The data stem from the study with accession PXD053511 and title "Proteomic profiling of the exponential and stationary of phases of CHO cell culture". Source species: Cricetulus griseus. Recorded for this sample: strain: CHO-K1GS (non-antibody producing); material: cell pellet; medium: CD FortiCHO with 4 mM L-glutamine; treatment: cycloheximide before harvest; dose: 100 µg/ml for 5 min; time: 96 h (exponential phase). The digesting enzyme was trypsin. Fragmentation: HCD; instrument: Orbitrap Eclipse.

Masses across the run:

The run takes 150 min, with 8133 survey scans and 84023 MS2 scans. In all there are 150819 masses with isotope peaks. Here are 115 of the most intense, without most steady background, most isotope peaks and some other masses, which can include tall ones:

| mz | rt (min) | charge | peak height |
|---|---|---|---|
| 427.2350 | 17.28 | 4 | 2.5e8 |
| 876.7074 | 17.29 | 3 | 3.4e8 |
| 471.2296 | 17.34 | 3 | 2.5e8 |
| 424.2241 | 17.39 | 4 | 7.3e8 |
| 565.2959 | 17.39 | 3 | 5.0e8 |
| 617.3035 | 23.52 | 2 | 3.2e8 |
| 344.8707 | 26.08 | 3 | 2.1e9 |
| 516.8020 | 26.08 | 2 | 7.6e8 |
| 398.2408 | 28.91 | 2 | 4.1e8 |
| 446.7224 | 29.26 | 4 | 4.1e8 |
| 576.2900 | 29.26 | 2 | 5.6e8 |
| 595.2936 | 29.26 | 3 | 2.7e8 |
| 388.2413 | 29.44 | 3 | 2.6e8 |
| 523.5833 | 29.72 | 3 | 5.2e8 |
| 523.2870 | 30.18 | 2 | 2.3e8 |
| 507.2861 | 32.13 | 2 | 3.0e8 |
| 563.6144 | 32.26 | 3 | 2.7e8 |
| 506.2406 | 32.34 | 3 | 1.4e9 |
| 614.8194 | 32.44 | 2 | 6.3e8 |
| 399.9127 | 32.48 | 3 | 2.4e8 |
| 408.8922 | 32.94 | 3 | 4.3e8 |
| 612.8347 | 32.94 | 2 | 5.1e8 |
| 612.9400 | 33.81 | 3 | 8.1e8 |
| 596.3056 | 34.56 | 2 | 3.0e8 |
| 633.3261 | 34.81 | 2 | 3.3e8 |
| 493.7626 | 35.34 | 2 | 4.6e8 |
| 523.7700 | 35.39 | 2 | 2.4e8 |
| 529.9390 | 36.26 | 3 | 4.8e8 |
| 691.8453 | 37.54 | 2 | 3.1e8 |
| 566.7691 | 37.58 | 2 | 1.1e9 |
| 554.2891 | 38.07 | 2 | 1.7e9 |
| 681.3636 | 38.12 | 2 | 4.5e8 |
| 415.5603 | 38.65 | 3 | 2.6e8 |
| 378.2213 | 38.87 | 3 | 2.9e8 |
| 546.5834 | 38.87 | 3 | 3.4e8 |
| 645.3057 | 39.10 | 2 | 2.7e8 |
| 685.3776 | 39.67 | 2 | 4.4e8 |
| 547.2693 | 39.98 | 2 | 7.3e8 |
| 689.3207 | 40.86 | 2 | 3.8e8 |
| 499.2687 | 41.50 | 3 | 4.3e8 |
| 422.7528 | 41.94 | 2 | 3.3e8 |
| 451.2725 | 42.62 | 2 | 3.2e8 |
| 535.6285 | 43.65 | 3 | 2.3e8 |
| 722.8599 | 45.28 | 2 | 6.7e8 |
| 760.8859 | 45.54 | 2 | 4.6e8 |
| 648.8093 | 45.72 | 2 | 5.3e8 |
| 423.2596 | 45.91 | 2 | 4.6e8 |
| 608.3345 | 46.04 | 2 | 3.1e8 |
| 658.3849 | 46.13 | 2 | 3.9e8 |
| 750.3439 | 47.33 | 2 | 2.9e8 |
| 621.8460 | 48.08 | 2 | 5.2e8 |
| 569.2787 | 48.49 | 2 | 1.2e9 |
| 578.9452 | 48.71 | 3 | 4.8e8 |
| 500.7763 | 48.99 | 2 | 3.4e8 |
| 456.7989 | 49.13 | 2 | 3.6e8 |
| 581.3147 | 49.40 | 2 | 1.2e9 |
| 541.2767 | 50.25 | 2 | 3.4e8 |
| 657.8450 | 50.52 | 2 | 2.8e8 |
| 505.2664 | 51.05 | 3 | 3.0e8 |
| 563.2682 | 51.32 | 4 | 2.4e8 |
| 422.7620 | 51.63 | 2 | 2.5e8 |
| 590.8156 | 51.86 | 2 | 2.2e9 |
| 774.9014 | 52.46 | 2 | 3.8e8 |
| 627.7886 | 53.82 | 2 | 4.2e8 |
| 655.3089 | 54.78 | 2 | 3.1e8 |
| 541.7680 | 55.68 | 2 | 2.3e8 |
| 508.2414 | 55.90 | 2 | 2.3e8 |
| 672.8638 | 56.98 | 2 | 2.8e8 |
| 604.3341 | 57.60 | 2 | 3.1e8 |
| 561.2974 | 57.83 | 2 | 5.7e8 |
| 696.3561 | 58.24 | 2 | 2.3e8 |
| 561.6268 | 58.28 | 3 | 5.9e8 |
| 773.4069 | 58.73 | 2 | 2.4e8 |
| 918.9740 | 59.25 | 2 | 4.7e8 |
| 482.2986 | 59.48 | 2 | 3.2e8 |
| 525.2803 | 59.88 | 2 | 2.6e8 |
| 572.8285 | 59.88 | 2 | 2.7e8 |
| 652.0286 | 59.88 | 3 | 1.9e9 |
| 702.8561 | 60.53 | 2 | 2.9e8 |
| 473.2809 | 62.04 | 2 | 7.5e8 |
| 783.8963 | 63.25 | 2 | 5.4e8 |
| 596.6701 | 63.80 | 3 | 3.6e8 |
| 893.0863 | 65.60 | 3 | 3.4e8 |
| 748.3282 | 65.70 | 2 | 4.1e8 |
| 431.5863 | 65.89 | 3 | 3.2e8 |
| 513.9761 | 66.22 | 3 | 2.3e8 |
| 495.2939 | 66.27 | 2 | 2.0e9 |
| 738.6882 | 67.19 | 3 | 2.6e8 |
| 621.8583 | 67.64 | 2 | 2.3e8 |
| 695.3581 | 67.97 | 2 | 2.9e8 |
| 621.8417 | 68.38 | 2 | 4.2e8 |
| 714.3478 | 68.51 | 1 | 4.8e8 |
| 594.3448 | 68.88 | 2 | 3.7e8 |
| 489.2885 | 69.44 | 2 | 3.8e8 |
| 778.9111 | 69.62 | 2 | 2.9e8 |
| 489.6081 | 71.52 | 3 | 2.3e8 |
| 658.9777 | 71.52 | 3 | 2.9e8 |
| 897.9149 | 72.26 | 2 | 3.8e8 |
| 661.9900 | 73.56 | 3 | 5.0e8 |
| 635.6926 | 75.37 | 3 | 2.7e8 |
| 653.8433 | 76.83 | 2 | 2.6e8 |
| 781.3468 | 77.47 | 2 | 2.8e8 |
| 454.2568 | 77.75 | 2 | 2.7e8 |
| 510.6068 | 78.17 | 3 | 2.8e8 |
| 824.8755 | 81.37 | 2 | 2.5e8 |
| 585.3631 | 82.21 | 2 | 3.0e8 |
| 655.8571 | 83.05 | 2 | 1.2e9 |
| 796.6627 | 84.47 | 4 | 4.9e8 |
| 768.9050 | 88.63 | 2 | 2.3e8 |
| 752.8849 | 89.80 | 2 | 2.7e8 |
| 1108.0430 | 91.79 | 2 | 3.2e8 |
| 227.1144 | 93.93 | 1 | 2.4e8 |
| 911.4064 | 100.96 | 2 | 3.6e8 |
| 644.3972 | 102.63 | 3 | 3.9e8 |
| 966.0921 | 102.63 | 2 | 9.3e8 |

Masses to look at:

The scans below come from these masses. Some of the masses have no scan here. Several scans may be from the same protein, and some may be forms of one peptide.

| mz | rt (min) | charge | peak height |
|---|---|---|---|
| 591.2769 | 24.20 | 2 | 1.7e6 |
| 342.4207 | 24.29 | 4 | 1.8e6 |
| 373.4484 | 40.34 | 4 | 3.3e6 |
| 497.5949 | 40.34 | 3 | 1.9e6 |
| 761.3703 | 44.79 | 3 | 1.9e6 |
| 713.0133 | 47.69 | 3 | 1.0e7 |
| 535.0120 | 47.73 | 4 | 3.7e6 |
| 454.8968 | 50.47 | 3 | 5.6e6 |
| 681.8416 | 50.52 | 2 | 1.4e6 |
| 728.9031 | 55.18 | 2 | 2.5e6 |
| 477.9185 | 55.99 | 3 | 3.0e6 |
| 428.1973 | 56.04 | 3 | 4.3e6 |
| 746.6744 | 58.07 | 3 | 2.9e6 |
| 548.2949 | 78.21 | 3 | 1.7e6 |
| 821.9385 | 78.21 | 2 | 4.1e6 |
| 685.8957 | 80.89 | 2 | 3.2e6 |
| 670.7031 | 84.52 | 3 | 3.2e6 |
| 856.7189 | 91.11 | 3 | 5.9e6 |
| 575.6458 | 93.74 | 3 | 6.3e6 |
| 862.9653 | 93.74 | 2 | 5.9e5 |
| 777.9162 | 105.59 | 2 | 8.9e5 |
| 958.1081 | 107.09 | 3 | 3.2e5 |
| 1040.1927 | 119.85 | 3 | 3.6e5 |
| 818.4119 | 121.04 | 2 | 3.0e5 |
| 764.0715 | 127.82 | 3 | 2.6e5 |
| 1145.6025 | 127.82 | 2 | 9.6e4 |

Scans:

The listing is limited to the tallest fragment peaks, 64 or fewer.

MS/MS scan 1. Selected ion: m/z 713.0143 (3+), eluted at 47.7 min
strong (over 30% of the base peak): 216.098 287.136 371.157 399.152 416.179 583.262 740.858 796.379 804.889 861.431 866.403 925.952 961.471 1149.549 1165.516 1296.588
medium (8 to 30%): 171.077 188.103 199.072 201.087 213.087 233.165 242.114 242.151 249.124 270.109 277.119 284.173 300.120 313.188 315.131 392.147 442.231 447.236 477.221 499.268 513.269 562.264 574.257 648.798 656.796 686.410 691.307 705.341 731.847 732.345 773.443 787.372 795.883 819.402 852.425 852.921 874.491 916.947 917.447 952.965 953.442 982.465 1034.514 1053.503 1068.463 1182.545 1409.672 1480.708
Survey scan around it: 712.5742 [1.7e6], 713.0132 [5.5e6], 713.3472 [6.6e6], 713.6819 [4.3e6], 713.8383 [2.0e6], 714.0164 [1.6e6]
Peaks accounted for: 188.103 a2, 199.072 b2-NH3, 201.087 int. AE, 216.098 b2, 242.151 int. IQ, 270.109 b3-NH3, 284.173 y2, 287.136 b3, 313.188 int. IQA, 315.131 int. NAE, 399.152 b4-NH3, 416.179 b4, 442.231 int. AEIQ, 447.236 y3, 562.264 y4, 583.262 y9-NH3²⁺, 648.798 y10²⁺, 691.307 y5, 705.341 y11²⁺, 731.847 y12-H2O²⁺, 732.345 y12-NH3²⁺, 740.858 y12²⁺, 795.883 y13-H2O²⁺, 796.379 y13-NH3²⁺, 804.889 y13²⁺, 819.402 y6, 852.425 y14-H2O²⁺, 852.921 y14-NH3²⁺, 861.431 y14²⁺, 916.947 y15-H2O²⁺, 917.447 y15-NH3²⁺, 925.952 y15²⁺, 952.965 y16-NH3²⁺, 961.471 y16²⁺, 982.465 y7, 1053.503 y8, 1165.516 y9-NH3, 1182.545 y9, 1296.588 y10, 1409.672 y11, 1480.708 y12
Best hit: TNAEIQAINEAYKEDYHK (firm)
Protein: Annexin (Anxa6, A0A8C2LS71)

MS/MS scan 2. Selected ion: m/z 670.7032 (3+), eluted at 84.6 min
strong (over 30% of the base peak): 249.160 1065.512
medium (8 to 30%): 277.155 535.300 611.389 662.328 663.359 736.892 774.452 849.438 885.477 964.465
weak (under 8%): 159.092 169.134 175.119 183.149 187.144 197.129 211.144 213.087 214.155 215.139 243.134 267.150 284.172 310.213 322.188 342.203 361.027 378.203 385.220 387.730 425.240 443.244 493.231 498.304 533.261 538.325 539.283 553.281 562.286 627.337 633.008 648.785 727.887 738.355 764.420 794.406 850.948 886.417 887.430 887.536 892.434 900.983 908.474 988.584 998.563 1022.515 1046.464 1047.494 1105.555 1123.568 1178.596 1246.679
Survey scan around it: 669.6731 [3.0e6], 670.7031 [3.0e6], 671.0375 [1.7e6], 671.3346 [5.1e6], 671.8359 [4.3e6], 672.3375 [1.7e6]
Peaks accounted for: 183.149 a2, 211.144 b2, 284.172 y2, 310.213 b3, 385.220 y3, 387.730 y6²⁺, 425.240 int. PVID, 498.304 y4, 538.325 b5, 611.389 y5, 633.008 y17³⁺, 727.887 y13-H2O²⁺, 736.892 y13²⁺, 764.420 b7, 774.452 y6, 794.406 y14²⁺, 850.948 y15²⁺, 887.536 y7, 908.474 b9, 988.584 y8, 1022.515 b10, 1105.555 b11-H2O, 1123.568 b11, 1246.679 y11
Best hit: LPVIDPESGNTLYILTHK (firm)
Protein: 5'-AMP-activated protein kinase subunit gamma-1 (Prkag1, G3I6J0)
Probably mixed in: YITDWQNVFR, charge 2, m/z 671.33; its peaks: 175.119 y1, 277.155 b2, 322.188 y2, 378.203 b3, 493.231 b4, 535.300 y4, 663.359 y5, 849.438 y6, 964.465 y7, 1065.512 y8, 1178.596 y9

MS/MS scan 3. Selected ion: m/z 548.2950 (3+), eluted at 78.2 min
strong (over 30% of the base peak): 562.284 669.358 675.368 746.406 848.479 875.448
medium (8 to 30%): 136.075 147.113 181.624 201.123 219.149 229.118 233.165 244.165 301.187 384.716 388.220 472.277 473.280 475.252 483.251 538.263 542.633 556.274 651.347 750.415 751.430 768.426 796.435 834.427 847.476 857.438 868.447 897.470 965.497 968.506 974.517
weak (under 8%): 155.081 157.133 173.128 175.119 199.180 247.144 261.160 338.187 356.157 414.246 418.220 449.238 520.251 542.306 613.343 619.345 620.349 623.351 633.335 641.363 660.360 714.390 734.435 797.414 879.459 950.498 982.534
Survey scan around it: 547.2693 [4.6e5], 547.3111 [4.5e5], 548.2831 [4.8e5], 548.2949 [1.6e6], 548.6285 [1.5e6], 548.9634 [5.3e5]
Peaks accounted for: 147.113 y1, 155.081 b2, 173.128 int. SL-CO, 201.123 int. SL, 229.118 int. VE, 244.165 y2, 301.187 y3, 338.187 y7²⁺, 356.157 b5, 388.220 y4, 475.252 y5, 538.263 b7-H2O, 556.274 b7, 562.284 y6, 641.363 a8, 651.347 b8-H2O, 669.358 b8, 675.368 y7, 746.406 y8, 750.415 b9-H2O, 768.426 b9, 857.438 y9-H2O, 875.448 y9, 879.459 b10-H2O, 897.470 b10, 950.498 b11-H2O, 968.506 b11, 974.517 y10
Best hit: GPGGSSLLVEALSSSGPK (firm)
Protein: Translational activator of cytochrome c oxidase 1 (LOC100773890, G3HGE9)

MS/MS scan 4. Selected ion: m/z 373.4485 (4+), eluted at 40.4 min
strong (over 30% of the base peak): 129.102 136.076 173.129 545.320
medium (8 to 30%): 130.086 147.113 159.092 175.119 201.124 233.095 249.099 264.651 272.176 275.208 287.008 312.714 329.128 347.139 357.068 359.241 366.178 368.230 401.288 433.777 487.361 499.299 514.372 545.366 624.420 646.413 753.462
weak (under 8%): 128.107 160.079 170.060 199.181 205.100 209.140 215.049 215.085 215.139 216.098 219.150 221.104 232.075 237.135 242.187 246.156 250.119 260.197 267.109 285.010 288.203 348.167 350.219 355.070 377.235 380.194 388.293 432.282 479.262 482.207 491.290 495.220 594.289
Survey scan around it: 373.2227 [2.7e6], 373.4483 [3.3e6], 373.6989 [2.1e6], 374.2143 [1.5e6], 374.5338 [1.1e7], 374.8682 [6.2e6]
Peaks accounted for: 129.102 y1-H2O, 130.086 y1-NH3, 136.076 imm Y, 147.113 y1, 205.100 a2, 215.085 b2-H2O, 233.095 b2, 275.208 y2, 312.714 y5²⁺, 329.128 b3-H2O, 347.139 b3, 348.167 int. EHV-H2O, 350.219 int. HVI, 366.178 int. EHV, 368.230 y6-H2O²⁺, 377.235 y6²⁺, 380.194 int. IEH, 388.293 y3, 433.777 y7²⁺, 479.262 int. IEHV, 487.361 y4, 491.290 y8²⁺, 495.220 int. DIEH, 624.420 y5, 753.462 y6
Best hit: MTNYDIEHVIKK (firm)
Protein: Annexin (Anxa6, A0A8C2LS71)

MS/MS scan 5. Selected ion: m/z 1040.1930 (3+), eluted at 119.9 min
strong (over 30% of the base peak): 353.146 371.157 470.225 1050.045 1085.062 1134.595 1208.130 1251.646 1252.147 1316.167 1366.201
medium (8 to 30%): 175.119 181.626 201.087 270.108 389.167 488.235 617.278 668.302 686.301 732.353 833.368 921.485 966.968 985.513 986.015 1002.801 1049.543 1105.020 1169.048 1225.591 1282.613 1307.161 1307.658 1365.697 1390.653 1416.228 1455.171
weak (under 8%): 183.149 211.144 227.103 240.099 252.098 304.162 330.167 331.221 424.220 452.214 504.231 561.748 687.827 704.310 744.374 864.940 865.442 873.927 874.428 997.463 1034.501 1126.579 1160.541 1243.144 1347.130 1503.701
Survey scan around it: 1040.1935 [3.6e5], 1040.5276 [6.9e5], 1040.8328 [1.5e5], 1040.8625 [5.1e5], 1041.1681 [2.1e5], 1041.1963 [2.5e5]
Peaks accounted for: 175.119 y1, 201.087 b2, 270.108 b3-H2O, 304.162 y2, 330.167 int. TVE, 371.157 b4-H2O, 389.167 b4, 470.225 b5-H2O, 488.235 b5, 617.278 b6, 686.301 b7-H2O, 687.827 y11²⁺, 704.310 b7, 732.353 y6, 744.374 y12²⁺, 833.368 b8-H2O, 864.940 y14²⁺, 865.442 y14²⁺ 13C, 921.485 y15²⁺, 985.513 y16²⁺, 986.015 y16²⁺ 13C, 1049.543 y17²⁺, 1050.045 y17²⁺ 13C, 1085.062 y18²⁺, 1134.595 y19²⁺, 1208.130 y20²⁺, 1243.144 y21-NH3²⁺, 1251.646 y21²⁺, 1252.147 y21²⁺ 13C, 1307.161 y22-H2O²⁺, 1307.658 y22-NH3²⁺, 1316.167 y22²⁺, 1365.697 y23²⁺, 1366.201 y23²⁺ 13C, 1416.228 y24²⁺
Best hit: [Acetyl]-ASSTVESFVAQQLQLLELERDAEVEER (firm)
Protein: DNA-binding protein SMUBP-2 (Ighmbp2, G3IEZ7)

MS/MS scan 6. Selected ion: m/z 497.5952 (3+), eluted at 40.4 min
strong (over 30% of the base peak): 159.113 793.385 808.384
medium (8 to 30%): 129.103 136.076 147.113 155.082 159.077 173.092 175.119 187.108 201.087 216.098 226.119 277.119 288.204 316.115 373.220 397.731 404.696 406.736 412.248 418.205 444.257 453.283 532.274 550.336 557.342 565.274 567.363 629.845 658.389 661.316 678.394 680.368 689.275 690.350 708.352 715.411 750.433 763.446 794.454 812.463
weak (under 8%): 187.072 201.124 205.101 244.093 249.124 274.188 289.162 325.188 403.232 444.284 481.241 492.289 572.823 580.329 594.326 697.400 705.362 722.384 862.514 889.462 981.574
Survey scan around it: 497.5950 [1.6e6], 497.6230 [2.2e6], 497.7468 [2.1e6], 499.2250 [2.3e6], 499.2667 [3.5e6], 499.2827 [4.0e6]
Peaks accounted for: 129.103 y1-H2O, 136.076 imm Y, 147.113 y1, 205.101 a2, 572.823 y9²⁺, 629.845 y10²⁺, 680.368 y11²⁺, 981.574 y8
Best hit: MTNYDIEHVIKK (good)
Protein: Annexin (Anxa6, A0A8C2LS71)
Probably mixed in: KPNLPQPGTLAPTR, charge 3, m/z 497.29; its peaks: 175.119 y1, 373.220 y3, 444.257 y4, 453.283 b4, 550.336 b5, 557.342 y5, 658.389 y6, 678.394 b6, 715.411 y7, 812.463 y8

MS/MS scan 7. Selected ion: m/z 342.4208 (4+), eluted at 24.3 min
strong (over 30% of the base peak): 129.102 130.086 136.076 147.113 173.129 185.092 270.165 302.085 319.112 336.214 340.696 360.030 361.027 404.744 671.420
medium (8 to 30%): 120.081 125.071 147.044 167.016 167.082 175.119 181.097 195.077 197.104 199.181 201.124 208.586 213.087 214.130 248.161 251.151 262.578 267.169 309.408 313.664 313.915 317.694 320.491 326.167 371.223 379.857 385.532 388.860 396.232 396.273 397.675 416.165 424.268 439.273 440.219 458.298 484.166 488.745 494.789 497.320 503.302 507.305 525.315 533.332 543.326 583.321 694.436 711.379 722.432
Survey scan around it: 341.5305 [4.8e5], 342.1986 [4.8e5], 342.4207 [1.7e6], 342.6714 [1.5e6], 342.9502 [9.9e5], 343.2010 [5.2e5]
Peaks accounted for: -
Best hit: none found

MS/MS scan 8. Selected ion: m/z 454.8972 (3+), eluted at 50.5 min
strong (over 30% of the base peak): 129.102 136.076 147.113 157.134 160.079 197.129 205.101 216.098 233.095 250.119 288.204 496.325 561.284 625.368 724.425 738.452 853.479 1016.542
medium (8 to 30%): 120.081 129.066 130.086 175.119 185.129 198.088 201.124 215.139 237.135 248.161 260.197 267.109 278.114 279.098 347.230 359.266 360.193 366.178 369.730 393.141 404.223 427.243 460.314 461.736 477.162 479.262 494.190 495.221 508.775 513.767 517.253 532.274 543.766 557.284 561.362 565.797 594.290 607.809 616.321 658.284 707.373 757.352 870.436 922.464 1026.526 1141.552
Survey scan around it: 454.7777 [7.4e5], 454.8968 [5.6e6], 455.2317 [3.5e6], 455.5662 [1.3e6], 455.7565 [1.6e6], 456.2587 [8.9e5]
Compared with scan 6, the neutral mass is about 128.09 Da lighter. The peaks in common include scan 6's y1. Shifted by that mass, divided by the ion's charge: scan 6's y8 to 853.479 (y7 here), y9²⁺ to 508.775 (y8²⁺ here), y10²⁺ to 565.797 (y9²⁺ here), y11²⁺ to 616.321 (y10²⁺ here).
Peaks accounted for: 129.102 y1-H2O, 130.086 y1-NH3, 136.076 imm Y, 147.113 y1, 198.088 int. TN-H2O, 205.101 a2, 216.098 int. TN, 233.095 b2, 237.135 int. HV, 250.119 int. NY-CO, 260.197 y2, 267.109 int. EH, 278.114 int. NY, 279.098 int. YD, 359.266 y3, 366.178 int. EHV, 369.730 y6²⁺, 393.141 int. NYD, 427.243 y7²⁺, 479.262 int. IEHV, 494.190 int. TNYD, 495.221 int. DIEH, 496.325 y4, 508.775 y8²⁺, 557.284 y9-NH3²⁺, 565.797 y9²⁺, 607.809 y10-NH3²⁺, 616.321 y10²⁺, 625.368 y5, 738.452 y6, 853.479 y7, 1016.542 y8
Best hit: MTNYDIEHVIK (firm)
Protein: Annexin (Anxa6, A0A8C2LS71)

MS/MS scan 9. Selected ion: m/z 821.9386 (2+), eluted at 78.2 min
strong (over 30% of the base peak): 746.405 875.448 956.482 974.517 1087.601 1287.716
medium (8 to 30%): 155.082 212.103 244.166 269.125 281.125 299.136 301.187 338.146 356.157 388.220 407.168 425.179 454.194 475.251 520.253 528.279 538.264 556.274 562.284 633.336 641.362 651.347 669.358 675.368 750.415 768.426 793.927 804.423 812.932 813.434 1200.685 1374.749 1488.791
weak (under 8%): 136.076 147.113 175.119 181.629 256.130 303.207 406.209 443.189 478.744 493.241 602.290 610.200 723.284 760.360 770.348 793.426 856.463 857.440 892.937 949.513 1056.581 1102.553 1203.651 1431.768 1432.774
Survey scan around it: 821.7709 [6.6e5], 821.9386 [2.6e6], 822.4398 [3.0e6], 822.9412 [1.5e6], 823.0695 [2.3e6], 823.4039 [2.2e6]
The same neutral mass as scan 3, in a different charge state and at about the same time. The peaks in common include that scan's y3, y4, y5, y6, y7, y8, y9 and y10.
Peaks accounted for: 147.113 y1, 155.082 b2, 212.103 b3, 244.166 y2, 269.125 b4, 299.136 int. PGGS, 301.187 y3, 338.146 b5-H2O, 356.157 b5, 388.220 y4, 425.179 b6-H2O, 443.189 b6, 475.251 y5, 528.279 a7, 538.264 b7-H2O, 556.274 b7, 562.284 y6, 641.362 a8, 651.347 b8-H2O, 669.358 b8, 675.368 y7, 746.405 y8, 750.415 b9-H2O, 768.426 b9, 793.426 y17²⁺, 793.927 y17²⁺ 13C, 812.932 precursor-H2O²⁺, 813.434 precursor-H2O²⁺ 13C, 857.440 y9-H2O, 875.448 y9, 974.517 y10, 1087.601 y11, 1200.685 y12, 1287.716 y13, 1374.749 y14, 1431.768 y15, 1432.774 y15 13C, 1488.791 y16
Best hit: GPGGSSLLVEALSSSGPK (firm)
Protein: Translational activator of cytochrome c oxidase 1 (LOC100773890, G3HGE9)

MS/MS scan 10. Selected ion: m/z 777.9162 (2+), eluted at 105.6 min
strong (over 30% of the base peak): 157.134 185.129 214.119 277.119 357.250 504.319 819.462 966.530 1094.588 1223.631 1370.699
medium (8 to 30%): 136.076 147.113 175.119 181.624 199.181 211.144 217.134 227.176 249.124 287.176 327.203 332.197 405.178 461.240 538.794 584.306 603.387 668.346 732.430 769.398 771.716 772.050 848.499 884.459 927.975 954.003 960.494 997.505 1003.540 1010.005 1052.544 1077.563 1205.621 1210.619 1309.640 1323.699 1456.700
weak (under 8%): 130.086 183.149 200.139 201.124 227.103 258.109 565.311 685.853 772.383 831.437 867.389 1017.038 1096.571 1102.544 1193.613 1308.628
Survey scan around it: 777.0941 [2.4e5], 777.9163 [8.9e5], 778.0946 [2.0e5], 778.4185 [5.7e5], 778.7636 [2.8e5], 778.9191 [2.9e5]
Peaks accounted for: 130.086 y1-NH3, 147.113 y1, 157.134 a2, 183.149 int. PL-CO, 185.129 b2, 211.144 int. PL, 249.124 int. FE-CO, 258.109 int. EQ, 277.119 int. FE, 332.197 b3, 357.250 y3, 405.178 int. FEQ, 461.240 b4, 504.319 y4, 538.794 y9-H2O²⁺, 603.387 y5, 685.853 y11²⁺, 732.430 y6, 769.398 precursor-NH3²⁺, 819.462 y7, 966.530 y8, 1077.563 y9-NH3, 1094.588 y9, 1205.621 y10-H2O, 1223.631 y10, 1370.699 y11
Best hit: ALFEQFSEVFPLK (firm)
Protein: Transmembrane protein 35B (Tmem35b, A0A8C2L842)
Probably mixed in: VNIVDLQQVINVDLTHIENR, charge 3, m/z 778.10; its peaks: 175.119 y1, 214.119 b2, 327.203 b3, 668.346 y5, 997.505 y8, 1096.571 y9, 1210.619 y10, 1323.699 y11

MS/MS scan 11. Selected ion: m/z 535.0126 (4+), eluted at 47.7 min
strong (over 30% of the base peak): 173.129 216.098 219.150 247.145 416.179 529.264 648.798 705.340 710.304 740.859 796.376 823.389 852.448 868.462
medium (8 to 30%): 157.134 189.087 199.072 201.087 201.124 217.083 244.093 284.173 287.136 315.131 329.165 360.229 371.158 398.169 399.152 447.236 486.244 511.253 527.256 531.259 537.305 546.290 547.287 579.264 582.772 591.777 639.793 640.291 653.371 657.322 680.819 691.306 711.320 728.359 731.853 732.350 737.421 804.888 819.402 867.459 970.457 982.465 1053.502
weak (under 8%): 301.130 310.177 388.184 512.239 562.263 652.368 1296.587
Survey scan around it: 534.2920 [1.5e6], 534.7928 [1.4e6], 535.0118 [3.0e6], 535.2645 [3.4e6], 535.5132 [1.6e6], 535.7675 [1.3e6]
The same neutral mass as scan 1, at another charge and at about the same time. The peaks in common include scan 1's y6, y7, y8, y10, y10²⁺, y11²⁺, y12²⁺ and y13²⁺.
Peaks accounted for: 199.072 b2-NH3, 201.087 int. AE, 216.098 b2, 244.093 int. NE, 284.173 y2, 287.136 b3, 301.130 int. YH, 315.131 int. NAE, 388.184 a4, 398.169 b4-H2O, 399.152 b4-NH3, 416.179 b4, 447.236 y3, 511.253 b5-H2O, 512.239 b5-NH3, 527.256 y8²⁺, 529.264 b5, 562.263 y4, 582.772 y9-H2O²⁺, 591.777 y9²⁺, 639.793 y10-H2O²⁺, 640.291 b6-NH3, 648.798 y10²⁺, 657.322 b6, 691.306 y5, 705.340 y11²⁺, 728.359 b7, 731.853 y12-H2O²⁺, 732.350 y12-NH3²⁺, 740.859 y12²⁺, 796.376 y13-NH3²⁺, 804.888 y13²⁺, 819.402 y6, 982.465 y7, 1053.502 y8, 1296.587 y10
Best hit: TNAEIQAINEAYKEDYHK (firm)
Protein: Annexin (Anxa6, A0A8C2LS71)
Probably mixed in: VFLMSESEK, charge 2, m/z 535.27; its peaks: 247.145 b2, 360.229 b3, 579.264 y5, 710.304 y6, 823.389 y7, 970.457 y8

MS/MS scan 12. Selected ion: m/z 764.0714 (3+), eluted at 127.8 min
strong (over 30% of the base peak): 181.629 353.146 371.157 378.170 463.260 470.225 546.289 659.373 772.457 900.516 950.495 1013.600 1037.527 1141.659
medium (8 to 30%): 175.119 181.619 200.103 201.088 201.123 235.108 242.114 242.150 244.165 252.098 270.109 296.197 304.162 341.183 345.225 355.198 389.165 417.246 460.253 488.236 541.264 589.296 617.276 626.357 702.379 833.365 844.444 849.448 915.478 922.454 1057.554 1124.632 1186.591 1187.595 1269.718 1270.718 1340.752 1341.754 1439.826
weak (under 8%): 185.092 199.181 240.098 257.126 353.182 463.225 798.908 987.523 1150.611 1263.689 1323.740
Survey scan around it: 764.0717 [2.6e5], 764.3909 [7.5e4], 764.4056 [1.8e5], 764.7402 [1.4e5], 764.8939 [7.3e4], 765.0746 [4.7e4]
Relative to scan 5, the neutral mass is about 828.36 Da lighter. Shared peaks include scan 5's b2, b4, b5, b6, y1 and y2.
Peaks accounted for: 175.119 y1, 200.103 int. AQ, 201.088 b2, 201.123 int. TV, 235.108 int. SF, 242.150 int. QL, 257.126 int. QQ, 270.109 b3-H2O, 304.162 y2, 371.157 b4-H2O, 389.165 b4, 417.246 y3, 470.225 b5-H2O, 488.236 b5, 546.289 y4, 617.276 b6, 626.357 y10-H2O²⁺, 659.373 y5, 772.457 y6, 833.365 b8-H2O, 900.516 y7, 1013.600 y8, 1124.632 y9-NH3, 1141.659 y9, 1269.718 y10, 1270.718 y10 13C, 1323.740 y11-NH3, 1340.752 y11, 1341.754 y11 13C, 1439.826 y12
Best hit: [Acetyl]-ASSTVESFVAQQLQLLELER (firm)
Protein: DNA-binding protein SMUBP-2 (Ighmbp2, G3IEZ7)

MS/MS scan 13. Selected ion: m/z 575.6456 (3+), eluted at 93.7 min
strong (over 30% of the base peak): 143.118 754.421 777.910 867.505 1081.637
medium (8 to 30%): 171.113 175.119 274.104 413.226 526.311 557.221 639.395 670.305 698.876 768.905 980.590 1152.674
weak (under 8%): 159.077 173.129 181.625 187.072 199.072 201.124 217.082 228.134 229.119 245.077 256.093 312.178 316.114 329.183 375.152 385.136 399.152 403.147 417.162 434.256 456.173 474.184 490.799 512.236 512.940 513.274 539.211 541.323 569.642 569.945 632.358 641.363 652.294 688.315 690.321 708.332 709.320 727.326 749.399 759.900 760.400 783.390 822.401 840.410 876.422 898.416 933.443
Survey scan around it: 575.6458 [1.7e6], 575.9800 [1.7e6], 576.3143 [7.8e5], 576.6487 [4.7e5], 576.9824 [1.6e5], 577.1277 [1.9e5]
Peaks accounted for: 143.118 a2, 159.077 int. GT, 171.113 b2, 175.119 y1, 199.072 int. TD-H2O, 201.124 int. ID-CO, 217.082 int. TD, 228.134 b3, 229.119 int. ID, 245.077 int. DE, 256.093 int. GTD-H2O, 274.104 int. GTD, 312.178 y2, 316.114 int. DEA, 329.183 b4, 403.147 int. GTDE, 413.226 y3, 417.162 int. TDEA, 434.256 y7²⁺, 490.799 y8²⁺, 526.311 y4, 541.323 y9²⁺, 569.642 precursor-H2O³⁺, 632.358 y11-H2O²⁺, 639.395 y5, 641.363 y11²⁺, 698.876 y12²⁺, 727.326 b8-H2O, 749.399 y13²⁺, 754.421 y6, 768.905 y14-H2O²⁺, 777.910 y14²⁺, 840.410 b9-H2O, 867.505 y7, 980.590 y8, 1081.637 y9, 1152.674 y10
Best hit: GIGTDEATIIDIITHR (firm)
Protein: Annexin (Anxa6, A0A8C2LS71)

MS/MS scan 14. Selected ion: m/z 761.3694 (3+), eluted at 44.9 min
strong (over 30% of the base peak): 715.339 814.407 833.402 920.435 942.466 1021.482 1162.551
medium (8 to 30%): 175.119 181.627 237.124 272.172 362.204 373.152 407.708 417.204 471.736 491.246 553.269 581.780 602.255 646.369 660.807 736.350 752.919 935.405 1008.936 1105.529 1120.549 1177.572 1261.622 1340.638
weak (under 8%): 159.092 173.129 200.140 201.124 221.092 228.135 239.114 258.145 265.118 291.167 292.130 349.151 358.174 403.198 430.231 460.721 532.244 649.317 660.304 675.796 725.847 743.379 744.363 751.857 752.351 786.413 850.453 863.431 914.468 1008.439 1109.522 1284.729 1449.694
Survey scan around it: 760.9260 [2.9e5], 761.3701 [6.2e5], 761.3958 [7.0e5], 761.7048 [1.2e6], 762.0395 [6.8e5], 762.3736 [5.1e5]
Peaks accounted for: 173.129 int. VT-CO, 200.140 int. VQ-CO, 201.124 int. VT, 221.092 int. YG, 228.135 int. VQ, 237.124 y5-H2O²⁺, 258.145 int. GVT, 291.167 y3, 292.130 int. QY, 349.151 int. QYG, 358.174 b6²⁺, 362.204 y4, 407.708 b7²⁺, 417.204 y9²⁺, 460.721 y10²⁺, 471.736 b8²⁺, 491.246 y5, 553.269 b9²⁺, 581.780 b10²⁺, 602.255 b5, 649.317 y7, 715.339 b6, 725.847 y15-H2O²⁺, 736.350 y8, 786.413 a7, 814.407 b7, 833.402 y9, 914.468 a8, 920.435 y10, 942.466 b8, 1021.482 y11, 1105.529 b9, 1120.549 y12, 1162.551 b10, 1177.572 y13, 1261.622 b11, 1340.638 y14, 1449.694 b13
Best hit: RQDSDLVQYGVTSPSSAEASGK (firm)
Protein: Chromobox 8 (Cbx8, A0A3L7HC64)

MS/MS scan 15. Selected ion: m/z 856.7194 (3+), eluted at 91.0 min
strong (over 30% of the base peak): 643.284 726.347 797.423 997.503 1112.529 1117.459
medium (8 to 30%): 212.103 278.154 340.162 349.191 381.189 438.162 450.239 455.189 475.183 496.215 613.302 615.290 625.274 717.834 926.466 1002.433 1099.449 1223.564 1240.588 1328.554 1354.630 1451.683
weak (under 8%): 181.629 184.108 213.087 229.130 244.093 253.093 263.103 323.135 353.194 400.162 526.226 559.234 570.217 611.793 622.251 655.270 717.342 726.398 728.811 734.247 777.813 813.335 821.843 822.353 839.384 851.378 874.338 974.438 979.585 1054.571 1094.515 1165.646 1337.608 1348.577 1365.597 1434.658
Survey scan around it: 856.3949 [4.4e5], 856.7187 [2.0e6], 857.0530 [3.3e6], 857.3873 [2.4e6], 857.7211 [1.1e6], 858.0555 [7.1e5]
Peaks accounted for: 184.108 int. PN-CO, 212.103 int. PN, 213.087 int. PD, 244.093 int. QD, 253.093 int. HD, 263.103 int. DF, 278.154 y2, 340.162 int. PNQ, 349.191 y3, 353.194 a4, 381.189 b4, 400.162 int. HDF, 450.239 y4, 455.189 int. DPNQ, 475.183 int. DFPD, 496.215 b5, 526.226 int. PNQDA, 559.234 b10²⁺, 611.793 y11-H2O²⁺, 613.302 y5, 615.290 a6, 625.274 b6-H2O, 643.284 b6, 655.270 int. PNQDAE, 717.342 y13-H2O²⁺, 717.834 y13-NH3²⁺, 726.347 y13²⁺, 728.811 b13²⁺, 777.813 b14-NH3²⁺, 797.423 y7, 813.335 b15-NH3²⁺, 821.843 b15²⁺, 926.466 y8, 974.438 a9, 997.503 y9, 1002.433 b9, 1094.515 y10-H2O, 1099.449 b10-H2O, 1112.529 y10, 1117.459 b10, 1223.564 y11-NH3, 1240.588 y11, 1328.554 b12, 1337.608 y12-NH3, 1354.630 y12, 1434.658 y13-NH3, 1451.683 y13
Best hit: GSVHDFPDFDPNQDAEALYTAMK (firm)
Protein: Annexin (Anxa6, A0A8C2LS71)

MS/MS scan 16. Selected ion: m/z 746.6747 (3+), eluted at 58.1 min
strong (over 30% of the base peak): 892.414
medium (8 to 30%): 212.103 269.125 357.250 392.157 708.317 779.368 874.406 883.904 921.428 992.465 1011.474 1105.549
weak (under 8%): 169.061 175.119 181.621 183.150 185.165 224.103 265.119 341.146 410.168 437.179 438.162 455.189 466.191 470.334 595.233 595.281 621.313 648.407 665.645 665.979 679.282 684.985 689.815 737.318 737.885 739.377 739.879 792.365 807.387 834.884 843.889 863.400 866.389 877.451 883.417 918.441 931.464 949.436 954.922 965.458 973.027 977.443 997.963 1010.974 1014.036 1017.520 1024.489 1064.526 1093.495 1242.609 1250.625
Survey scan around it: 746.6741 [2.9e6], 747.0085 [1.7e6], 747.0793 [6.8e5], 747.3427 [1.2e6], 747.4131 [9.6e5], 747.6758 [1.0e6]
Peaks accounted for: 169.061 b2-H2O, 175.119 y1, 212.103 int. PN, 269.125 int. GPN, 341.146 b4, 437.179 b5-H2O, 438.162 b5-NH3, 455.189 b5, 466.191 y3, 595.233 y4, 665.645 y17³⁺, 665.979 y17³⁺ 13C, 679.282 int. PENNSH, 708.317 y5, 779.368 y13²⁺, 807.387 y6, 834.884 y14-H2O²⁺, 843.889 y14²⁺, 883.417 y15-H2O²⁺, 883.904 y15-NH3²⁺, 892.414 y15²⁺, 921.428 y7, 949.436 y16²⁺, 992.465 y8, 997.963 y17²⁺, 1105.549 y9, 1242.609 y10
Best hit: EGGPNPENNSHLANVLEMC[Carbamidomethyl]R (firm)
Protein: Translational activator of cytochrome c oxidase 1 (LOC100773890, G3HGE9)
Probably mixed in: QLSVVVPSYNEEK, charge 2, m/z 746.39; its peaks: 866.389 y7, 965.458 y8, 1064.526 y9, 1250.625 y11

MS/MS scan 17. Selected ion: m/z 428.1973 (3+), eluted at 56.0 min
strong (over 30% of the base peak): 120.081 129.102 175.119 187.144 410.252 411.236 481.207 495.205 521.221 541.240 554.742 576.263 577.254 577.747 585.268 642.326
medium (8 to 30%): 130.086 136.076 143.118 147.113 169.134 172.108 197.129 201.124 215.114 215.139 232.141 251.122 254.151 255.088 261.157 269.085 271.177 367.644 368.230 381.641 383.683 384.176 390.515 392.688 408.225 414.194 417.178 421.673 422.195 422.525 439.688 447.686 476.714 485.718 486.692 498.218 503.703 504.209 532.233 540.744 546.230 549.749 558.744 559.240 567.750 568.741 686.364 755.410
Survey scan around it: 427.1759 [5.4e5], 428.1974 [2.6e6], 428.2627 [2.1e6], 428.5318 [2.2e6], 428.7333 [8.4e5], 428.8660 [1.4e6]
Peaks accounted for: -
Best hit: no confident match

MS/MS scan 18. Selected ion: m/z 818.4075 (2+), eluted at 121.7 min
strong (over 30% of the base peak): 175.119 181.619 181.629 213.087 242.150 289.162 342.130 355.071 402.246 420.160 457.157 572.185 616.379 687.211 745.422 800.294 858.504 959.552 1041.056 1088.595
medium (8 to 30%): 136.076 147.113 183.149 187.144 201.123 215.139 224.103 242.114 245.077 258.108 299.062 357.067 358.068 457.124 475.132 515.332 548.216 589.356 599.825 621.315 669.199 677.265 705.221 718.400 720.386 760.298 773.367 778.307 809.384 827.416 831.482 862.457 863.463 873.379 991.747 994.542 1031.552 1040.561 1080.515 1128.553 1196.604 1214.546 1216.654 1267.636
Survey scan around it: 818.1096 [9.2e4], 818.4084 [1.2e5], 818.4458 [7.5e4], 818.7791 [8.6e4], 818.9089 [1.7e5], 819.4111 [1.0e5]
Peaks accounted for: 136.076 imm Y, 175.119 y1, 289.162 y2, 402.246 y3, 420.160 b3, 515.332 y4, 548.216 b4, 599.825 y10-H2O²⁺, 616.379 y5, 677.265 b5, 745.422 y6, 760.298 b6-H2O, 778.307 b6, 858.504 y7, 873.379 b7-H2O, 959.552 y8, 1088.595 y9, 1216.654 y10
Best hit: C[Pyro-carbamidomethyl]YLQETLETIINR (fair)
Protein: 5'-AMP-activated protein kinase subunit gamma-1 (Prkag1, G3I6J0), if the peptide is right

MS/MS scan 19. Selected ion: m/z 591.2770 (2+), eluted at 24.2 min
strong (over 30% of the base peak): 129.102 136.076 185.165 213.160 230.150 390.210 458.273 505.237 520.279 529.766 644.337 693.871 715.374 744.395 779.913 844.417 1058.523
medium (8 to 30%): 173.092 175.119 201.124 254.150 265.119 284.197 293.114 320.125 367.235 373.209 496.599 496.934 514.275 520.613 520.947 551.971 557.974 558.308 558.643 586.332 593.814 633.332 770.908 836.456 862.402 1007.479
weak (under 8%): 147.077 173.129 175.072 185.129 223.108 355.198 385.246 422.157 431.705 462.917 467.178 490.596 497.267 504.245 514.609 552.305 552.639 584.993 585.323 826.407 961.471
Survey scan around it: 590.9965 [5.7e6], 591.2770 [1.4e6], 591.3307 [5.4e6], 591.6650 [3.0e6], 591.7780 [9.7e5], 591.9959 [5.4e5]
Peaks accounted for: 136.076 imm Y, 147.077 a2, 175.072 b2, 175.119 y1, 320.125 b3-H2O, 422.157 int. YEE, 458.273 y4, 467.178 b4, 504.245 y8²⁺, 586.332 y5, 715.374 y6, 826.407 y7-H2O, 844.417 y7, 1007.479 y8
Best hit: SSYEEQPSVR (firm)
Protein: Transmembrane protein 231 (Tmem231, G3I4N6)

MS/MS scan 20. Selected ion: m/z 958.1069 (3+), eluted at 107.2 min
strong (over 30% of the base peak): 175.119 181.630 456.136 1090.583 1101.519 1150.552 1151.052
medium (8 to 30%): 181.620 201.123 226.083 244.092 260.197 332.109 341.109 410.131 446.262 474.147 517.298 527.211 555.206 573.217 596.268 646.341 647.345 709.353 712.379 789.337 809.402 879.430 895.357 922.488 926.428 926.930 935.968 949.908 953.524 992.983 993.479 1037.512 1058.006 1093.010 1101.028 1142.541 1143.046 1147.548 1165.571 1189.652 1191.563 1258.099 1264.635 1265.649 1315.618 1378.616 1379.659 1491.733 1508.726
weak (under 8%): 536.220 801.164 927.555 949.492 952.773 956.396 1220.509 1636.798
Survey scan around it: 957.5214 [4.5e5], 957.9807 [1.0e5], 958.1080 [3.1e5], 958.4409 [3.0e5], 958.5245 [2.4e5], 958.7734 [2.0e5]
Peaks accounted for: 226.083 b2-H2O, 244.092 b2, 260.197 y2, 341.109 b3-H2O, 446.262 y4, 456.136 b4-H2O, 474.147 b4, 517.298 y5, 555.206 b5-H2O, 573.217 b5, 646.341 y6, 809.402 y7, 922.488 y8, 992.983 y17²⁺, 993.479 y17²⁺ 13C, 1037.512 y9, 1101.028 y19²⁺, 1147.548 y10-H2O, 1150.552 y20²⁺, 1165.571 y10, 1191.563 y21-NH3²⁺, 1220.509 b11-NH3, 1264.635 y11, 1265.649 y11 13C, 1379.659 y12
Best hit: ENDDVVSEDLVQQDVQDLYEAGELK + a sodium ion in place of a proton (+21.982 Da) (site open) (good)
Protein: Annexin (Anxa6, A0A8C2LS71)

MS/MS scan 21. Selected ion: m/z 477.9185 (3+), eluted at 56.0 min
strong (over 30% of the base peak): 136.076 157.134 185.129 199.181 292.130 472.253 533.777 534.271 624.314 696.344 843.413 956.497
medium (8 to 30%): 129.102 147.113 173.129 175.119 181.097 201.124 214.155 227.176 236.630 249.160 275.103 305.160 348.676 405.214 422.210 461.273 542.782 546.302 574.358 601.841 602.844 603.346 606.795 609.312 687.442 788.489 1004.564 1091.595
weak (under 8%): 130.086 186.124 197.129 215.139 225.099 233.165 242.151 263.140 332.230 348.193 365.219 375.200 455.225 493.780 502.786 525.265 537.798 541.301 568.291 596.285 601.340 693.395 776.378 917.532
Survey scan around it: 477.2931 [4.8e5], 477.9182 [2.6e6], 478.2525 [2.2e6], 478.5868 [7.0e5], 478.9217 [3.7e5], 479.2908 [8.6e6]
Peaks accounted for: 136.076 imm Y, 157.134 a2, 175.119 y1, 185.129 b2, 214.155 int. QL-CO, 225.099 int. SH, 236.630 y4²⁺, 242.151 int. QL, 292.130 int. YQ, 305.160 y5²⁺, 348.193 b3, 348.676 y6²⁺, 375.200 y3, 405.214 int. LYQ, 422.210 y7²⁺, 455.225 y4-NH3, 472.253 y4, 533.777 y9-H2O²⁺, 534.271 y9-NH3²⁺, 542.782 y9²⁺, 609.312 y5, 624.314 y10²⁺, 696.344 y6, 843.413 y7, 956.497 y8
Best hit: ALYQLFSHPAER (firm)
Protein: Transmembrane protein 231 (Tmem231, G3I4N6)
Probably mixed in: LLLSSETLIEGKK, charge 3, m/z 477.62; its peaks: 147.113 y1, 227.176 b2, 332.230 y3, 461.273 y4, 574.358 y5, 687.442 y6, 788.489 y7, 917.532 y8, 1004.564 y9, 1091.595 y10

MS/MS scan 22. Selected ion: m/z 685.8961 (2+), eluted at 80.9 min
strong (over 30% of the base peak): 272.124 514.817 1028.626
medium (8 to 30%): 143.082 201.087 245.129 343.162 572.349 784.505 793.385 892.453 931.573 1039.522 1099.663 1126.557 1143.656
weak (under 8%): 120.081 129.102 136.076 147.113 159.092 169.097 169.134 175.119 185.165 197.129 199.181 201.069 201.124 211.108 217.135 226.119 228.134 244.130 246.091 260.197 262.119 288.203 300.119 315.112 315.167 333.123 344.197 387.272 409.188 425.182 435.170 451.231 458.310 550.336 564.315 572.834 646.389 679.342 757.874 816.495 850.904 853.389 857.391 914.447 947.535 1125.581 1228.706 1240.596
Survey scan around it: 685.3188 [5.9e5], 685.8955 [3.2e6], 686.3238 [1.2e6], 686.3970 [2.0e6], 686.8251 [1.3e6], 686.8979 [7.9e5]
Peaks accounted for: 120.081 imm F, 143.082 b2, 169.097 int. AP, 175.119 y1, 201.087 int. AE, 217.135 int. PF-CO, 228.134 int. IN, 244.130 a3, 245.129 int. PF, 272.124 b3, 288.203 y2, 315.167 a4, 343.162 b4, 344.197 int. PFV, 387.272 y3, 458.310 y4, 514.817 y9²⁺, 550.336 y10²⁺, 572.349 y5, 784.505 y7, 931.573 y8, 1028.626 y9, 1099.663 y10, 1228.706 y11
Best hit: AAEAPFVINAVIR (firm)
Protein: Transmembrane protein 231 (Tmem231, G3I4N6)

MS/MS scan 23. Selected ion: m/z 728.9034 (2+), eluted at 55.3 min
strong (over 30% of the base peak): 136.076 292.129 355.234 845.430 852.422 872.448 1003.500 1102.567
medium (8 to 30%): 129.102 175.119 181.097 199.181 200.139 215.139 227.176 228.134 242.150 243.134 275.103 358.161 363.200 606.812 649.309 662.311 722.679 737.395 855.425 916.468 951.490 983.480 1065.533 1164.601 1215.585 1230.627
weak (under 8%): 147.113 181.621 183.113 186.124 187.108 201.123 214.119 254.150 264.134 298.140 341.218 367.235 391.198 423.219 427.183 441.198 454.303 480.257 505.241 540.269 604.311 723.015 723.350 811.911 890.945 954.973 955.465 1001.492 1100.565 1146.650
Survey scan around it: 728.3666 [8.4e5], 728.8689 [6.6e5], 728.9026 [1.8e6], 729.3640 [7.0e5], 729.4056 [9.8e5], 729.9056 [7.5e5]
Peaks accounted for: 175.119 y1, 199.181 a2, 227.176 b2, 341.218 int. LQV, 355.234 b3, 423.219 y7²⁺, 454.303 b4, 606.812 y11-H2O²⁺, 649.309 y5, 845.430 y7, 916.468 y8, 1003.500 y9, 1102.567 y10, 1230.627 y11
Best hit: LLQVSAPVSQQMR (firm)
Protein: Transmembrane protein 35B (Tmem35b, A0A8C2L842)

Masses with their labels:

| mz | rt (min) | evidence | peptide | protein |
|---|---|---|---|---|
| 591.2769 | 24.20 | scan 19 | SSYEEQPSVR | Tmem231 |
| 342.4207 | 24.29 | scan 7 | unknown | - |
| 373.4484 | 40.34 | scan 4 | MTNYDIEHVIKK | Anxa6 |
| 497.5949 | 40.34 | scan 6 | MTNYDIEHVIKK | Anxa6 |
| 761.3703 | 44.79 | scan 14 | RQDSDLVQYGVTSPSSAEASGK | Cbx8 |
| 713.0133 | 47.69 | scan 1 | TNAEIQAINEAYKEDYHK | Anxa6 |
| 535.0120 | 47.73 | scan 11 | TNAEIQAINEAYKEDYHK | Anxa6 |
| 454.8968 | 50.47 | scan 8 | MTNYDIEHVIK | Anxa6 |
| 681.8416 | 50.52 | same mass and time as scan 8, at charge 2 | MTNYDIEHVIK | Anxa6 |
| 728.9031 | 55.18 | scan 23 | LLQVSAPVSQQMR | Tmem35b |
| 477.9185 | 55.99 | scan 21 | ALYQLFSHPAER | Tmem231 |
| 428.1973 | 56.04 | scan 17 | unknown | - |
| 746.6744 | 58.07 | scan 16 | EGGPNPENNSHLANVLEMC[Carbamidomethyl]R | Translational activator of cytochrome c oxidase 1 (G3HGE9) |
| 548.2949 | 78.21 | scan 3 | GPGGSSLLVEALSSSGPK | Translational activator of cytochrome c oxidase 1 (G3HGE9) |
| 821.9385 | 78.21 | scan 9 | GPGGSSLLVEALSSSGPK | Translational activator of cytochrome c oxidase 1 (G3HGE9) |
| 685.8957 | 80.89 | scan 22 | AAEAPFVINAVIR | Tmem231 |
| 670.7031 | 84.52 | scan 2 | LPVIDPESGNTLYILTHK | Prkag1 |
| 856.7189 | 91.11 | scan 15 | GSVHDFPDFDPNQDAEALYTAMK | Anxa6 |
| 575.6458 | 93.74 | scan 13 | GIGTDEATIIDIITHR | Anxa6 |
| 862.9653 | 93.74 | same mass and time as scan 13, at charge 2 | GIGTDEATIIDIITHR | Anxa6 |
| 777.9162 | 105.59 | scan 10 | ALFEQFSEVFPLK | Tmem35b |
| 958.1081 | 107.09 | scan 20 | ENDDVVSEDLVQQDVQDLYEAGELK and a sodium ion in place of a proton (+21.982 Da), position not fixed by the fragments | Anxa6 |
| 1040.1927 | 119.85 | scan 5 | [Acetyl]-ASSTVESFVAQQLQLLELERDAEVEER | Ighmbp2 |
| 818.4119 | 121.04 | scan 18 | C[Pyro-carbamidomethyl]YLQETLETIINR (uncertain) | Prkag1, if the peptide is right |
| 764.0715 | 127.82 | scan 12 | [Acetyl]-ASSTVESFVAQQLQLLELER | Ighmbp2 |
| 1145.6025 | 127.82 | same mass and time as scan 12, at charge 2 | [Acetyl]-ASSTVESFVAQQLQLLELER | Ighmbp2 |

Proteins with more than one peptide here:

- Scans 1, 4, 6, 8, 11, 13, 15 and 20: 6 peptides of Annexin (Anxa6, A0A8C2LS71). These scans cover residues 12-34, 167-191, 378-393, 466-483 and 569-580 of its 673 residues.
- Scans 3, 9 and 16: 2 peptides of Translational activator of cytochrome c oxidase 1 (LOC100773890, G3HGE9). These scans cover residues 91-110 and 139-156 of its 294 residues.
- Scans 5 and 12: 2 peptides of DNA-binding protein SMUBP-2 (Ighmbp2, G3IEZ7). These scans cover residues 2-28 of its 987 residues.
- Scans 10 and 23: 2 peptides of Transmembrane protein 35B (Tmem35b, A0A8C2L842). These scans cover residues 24-49 of its 153 residues.
- Scans 19, 21 and 22: 3 peptides of Transmembrane protein 231 (Tmem231, G3I4N6). These scans cover residues 2-13, 53-62 and 238-250 of its 315 residues.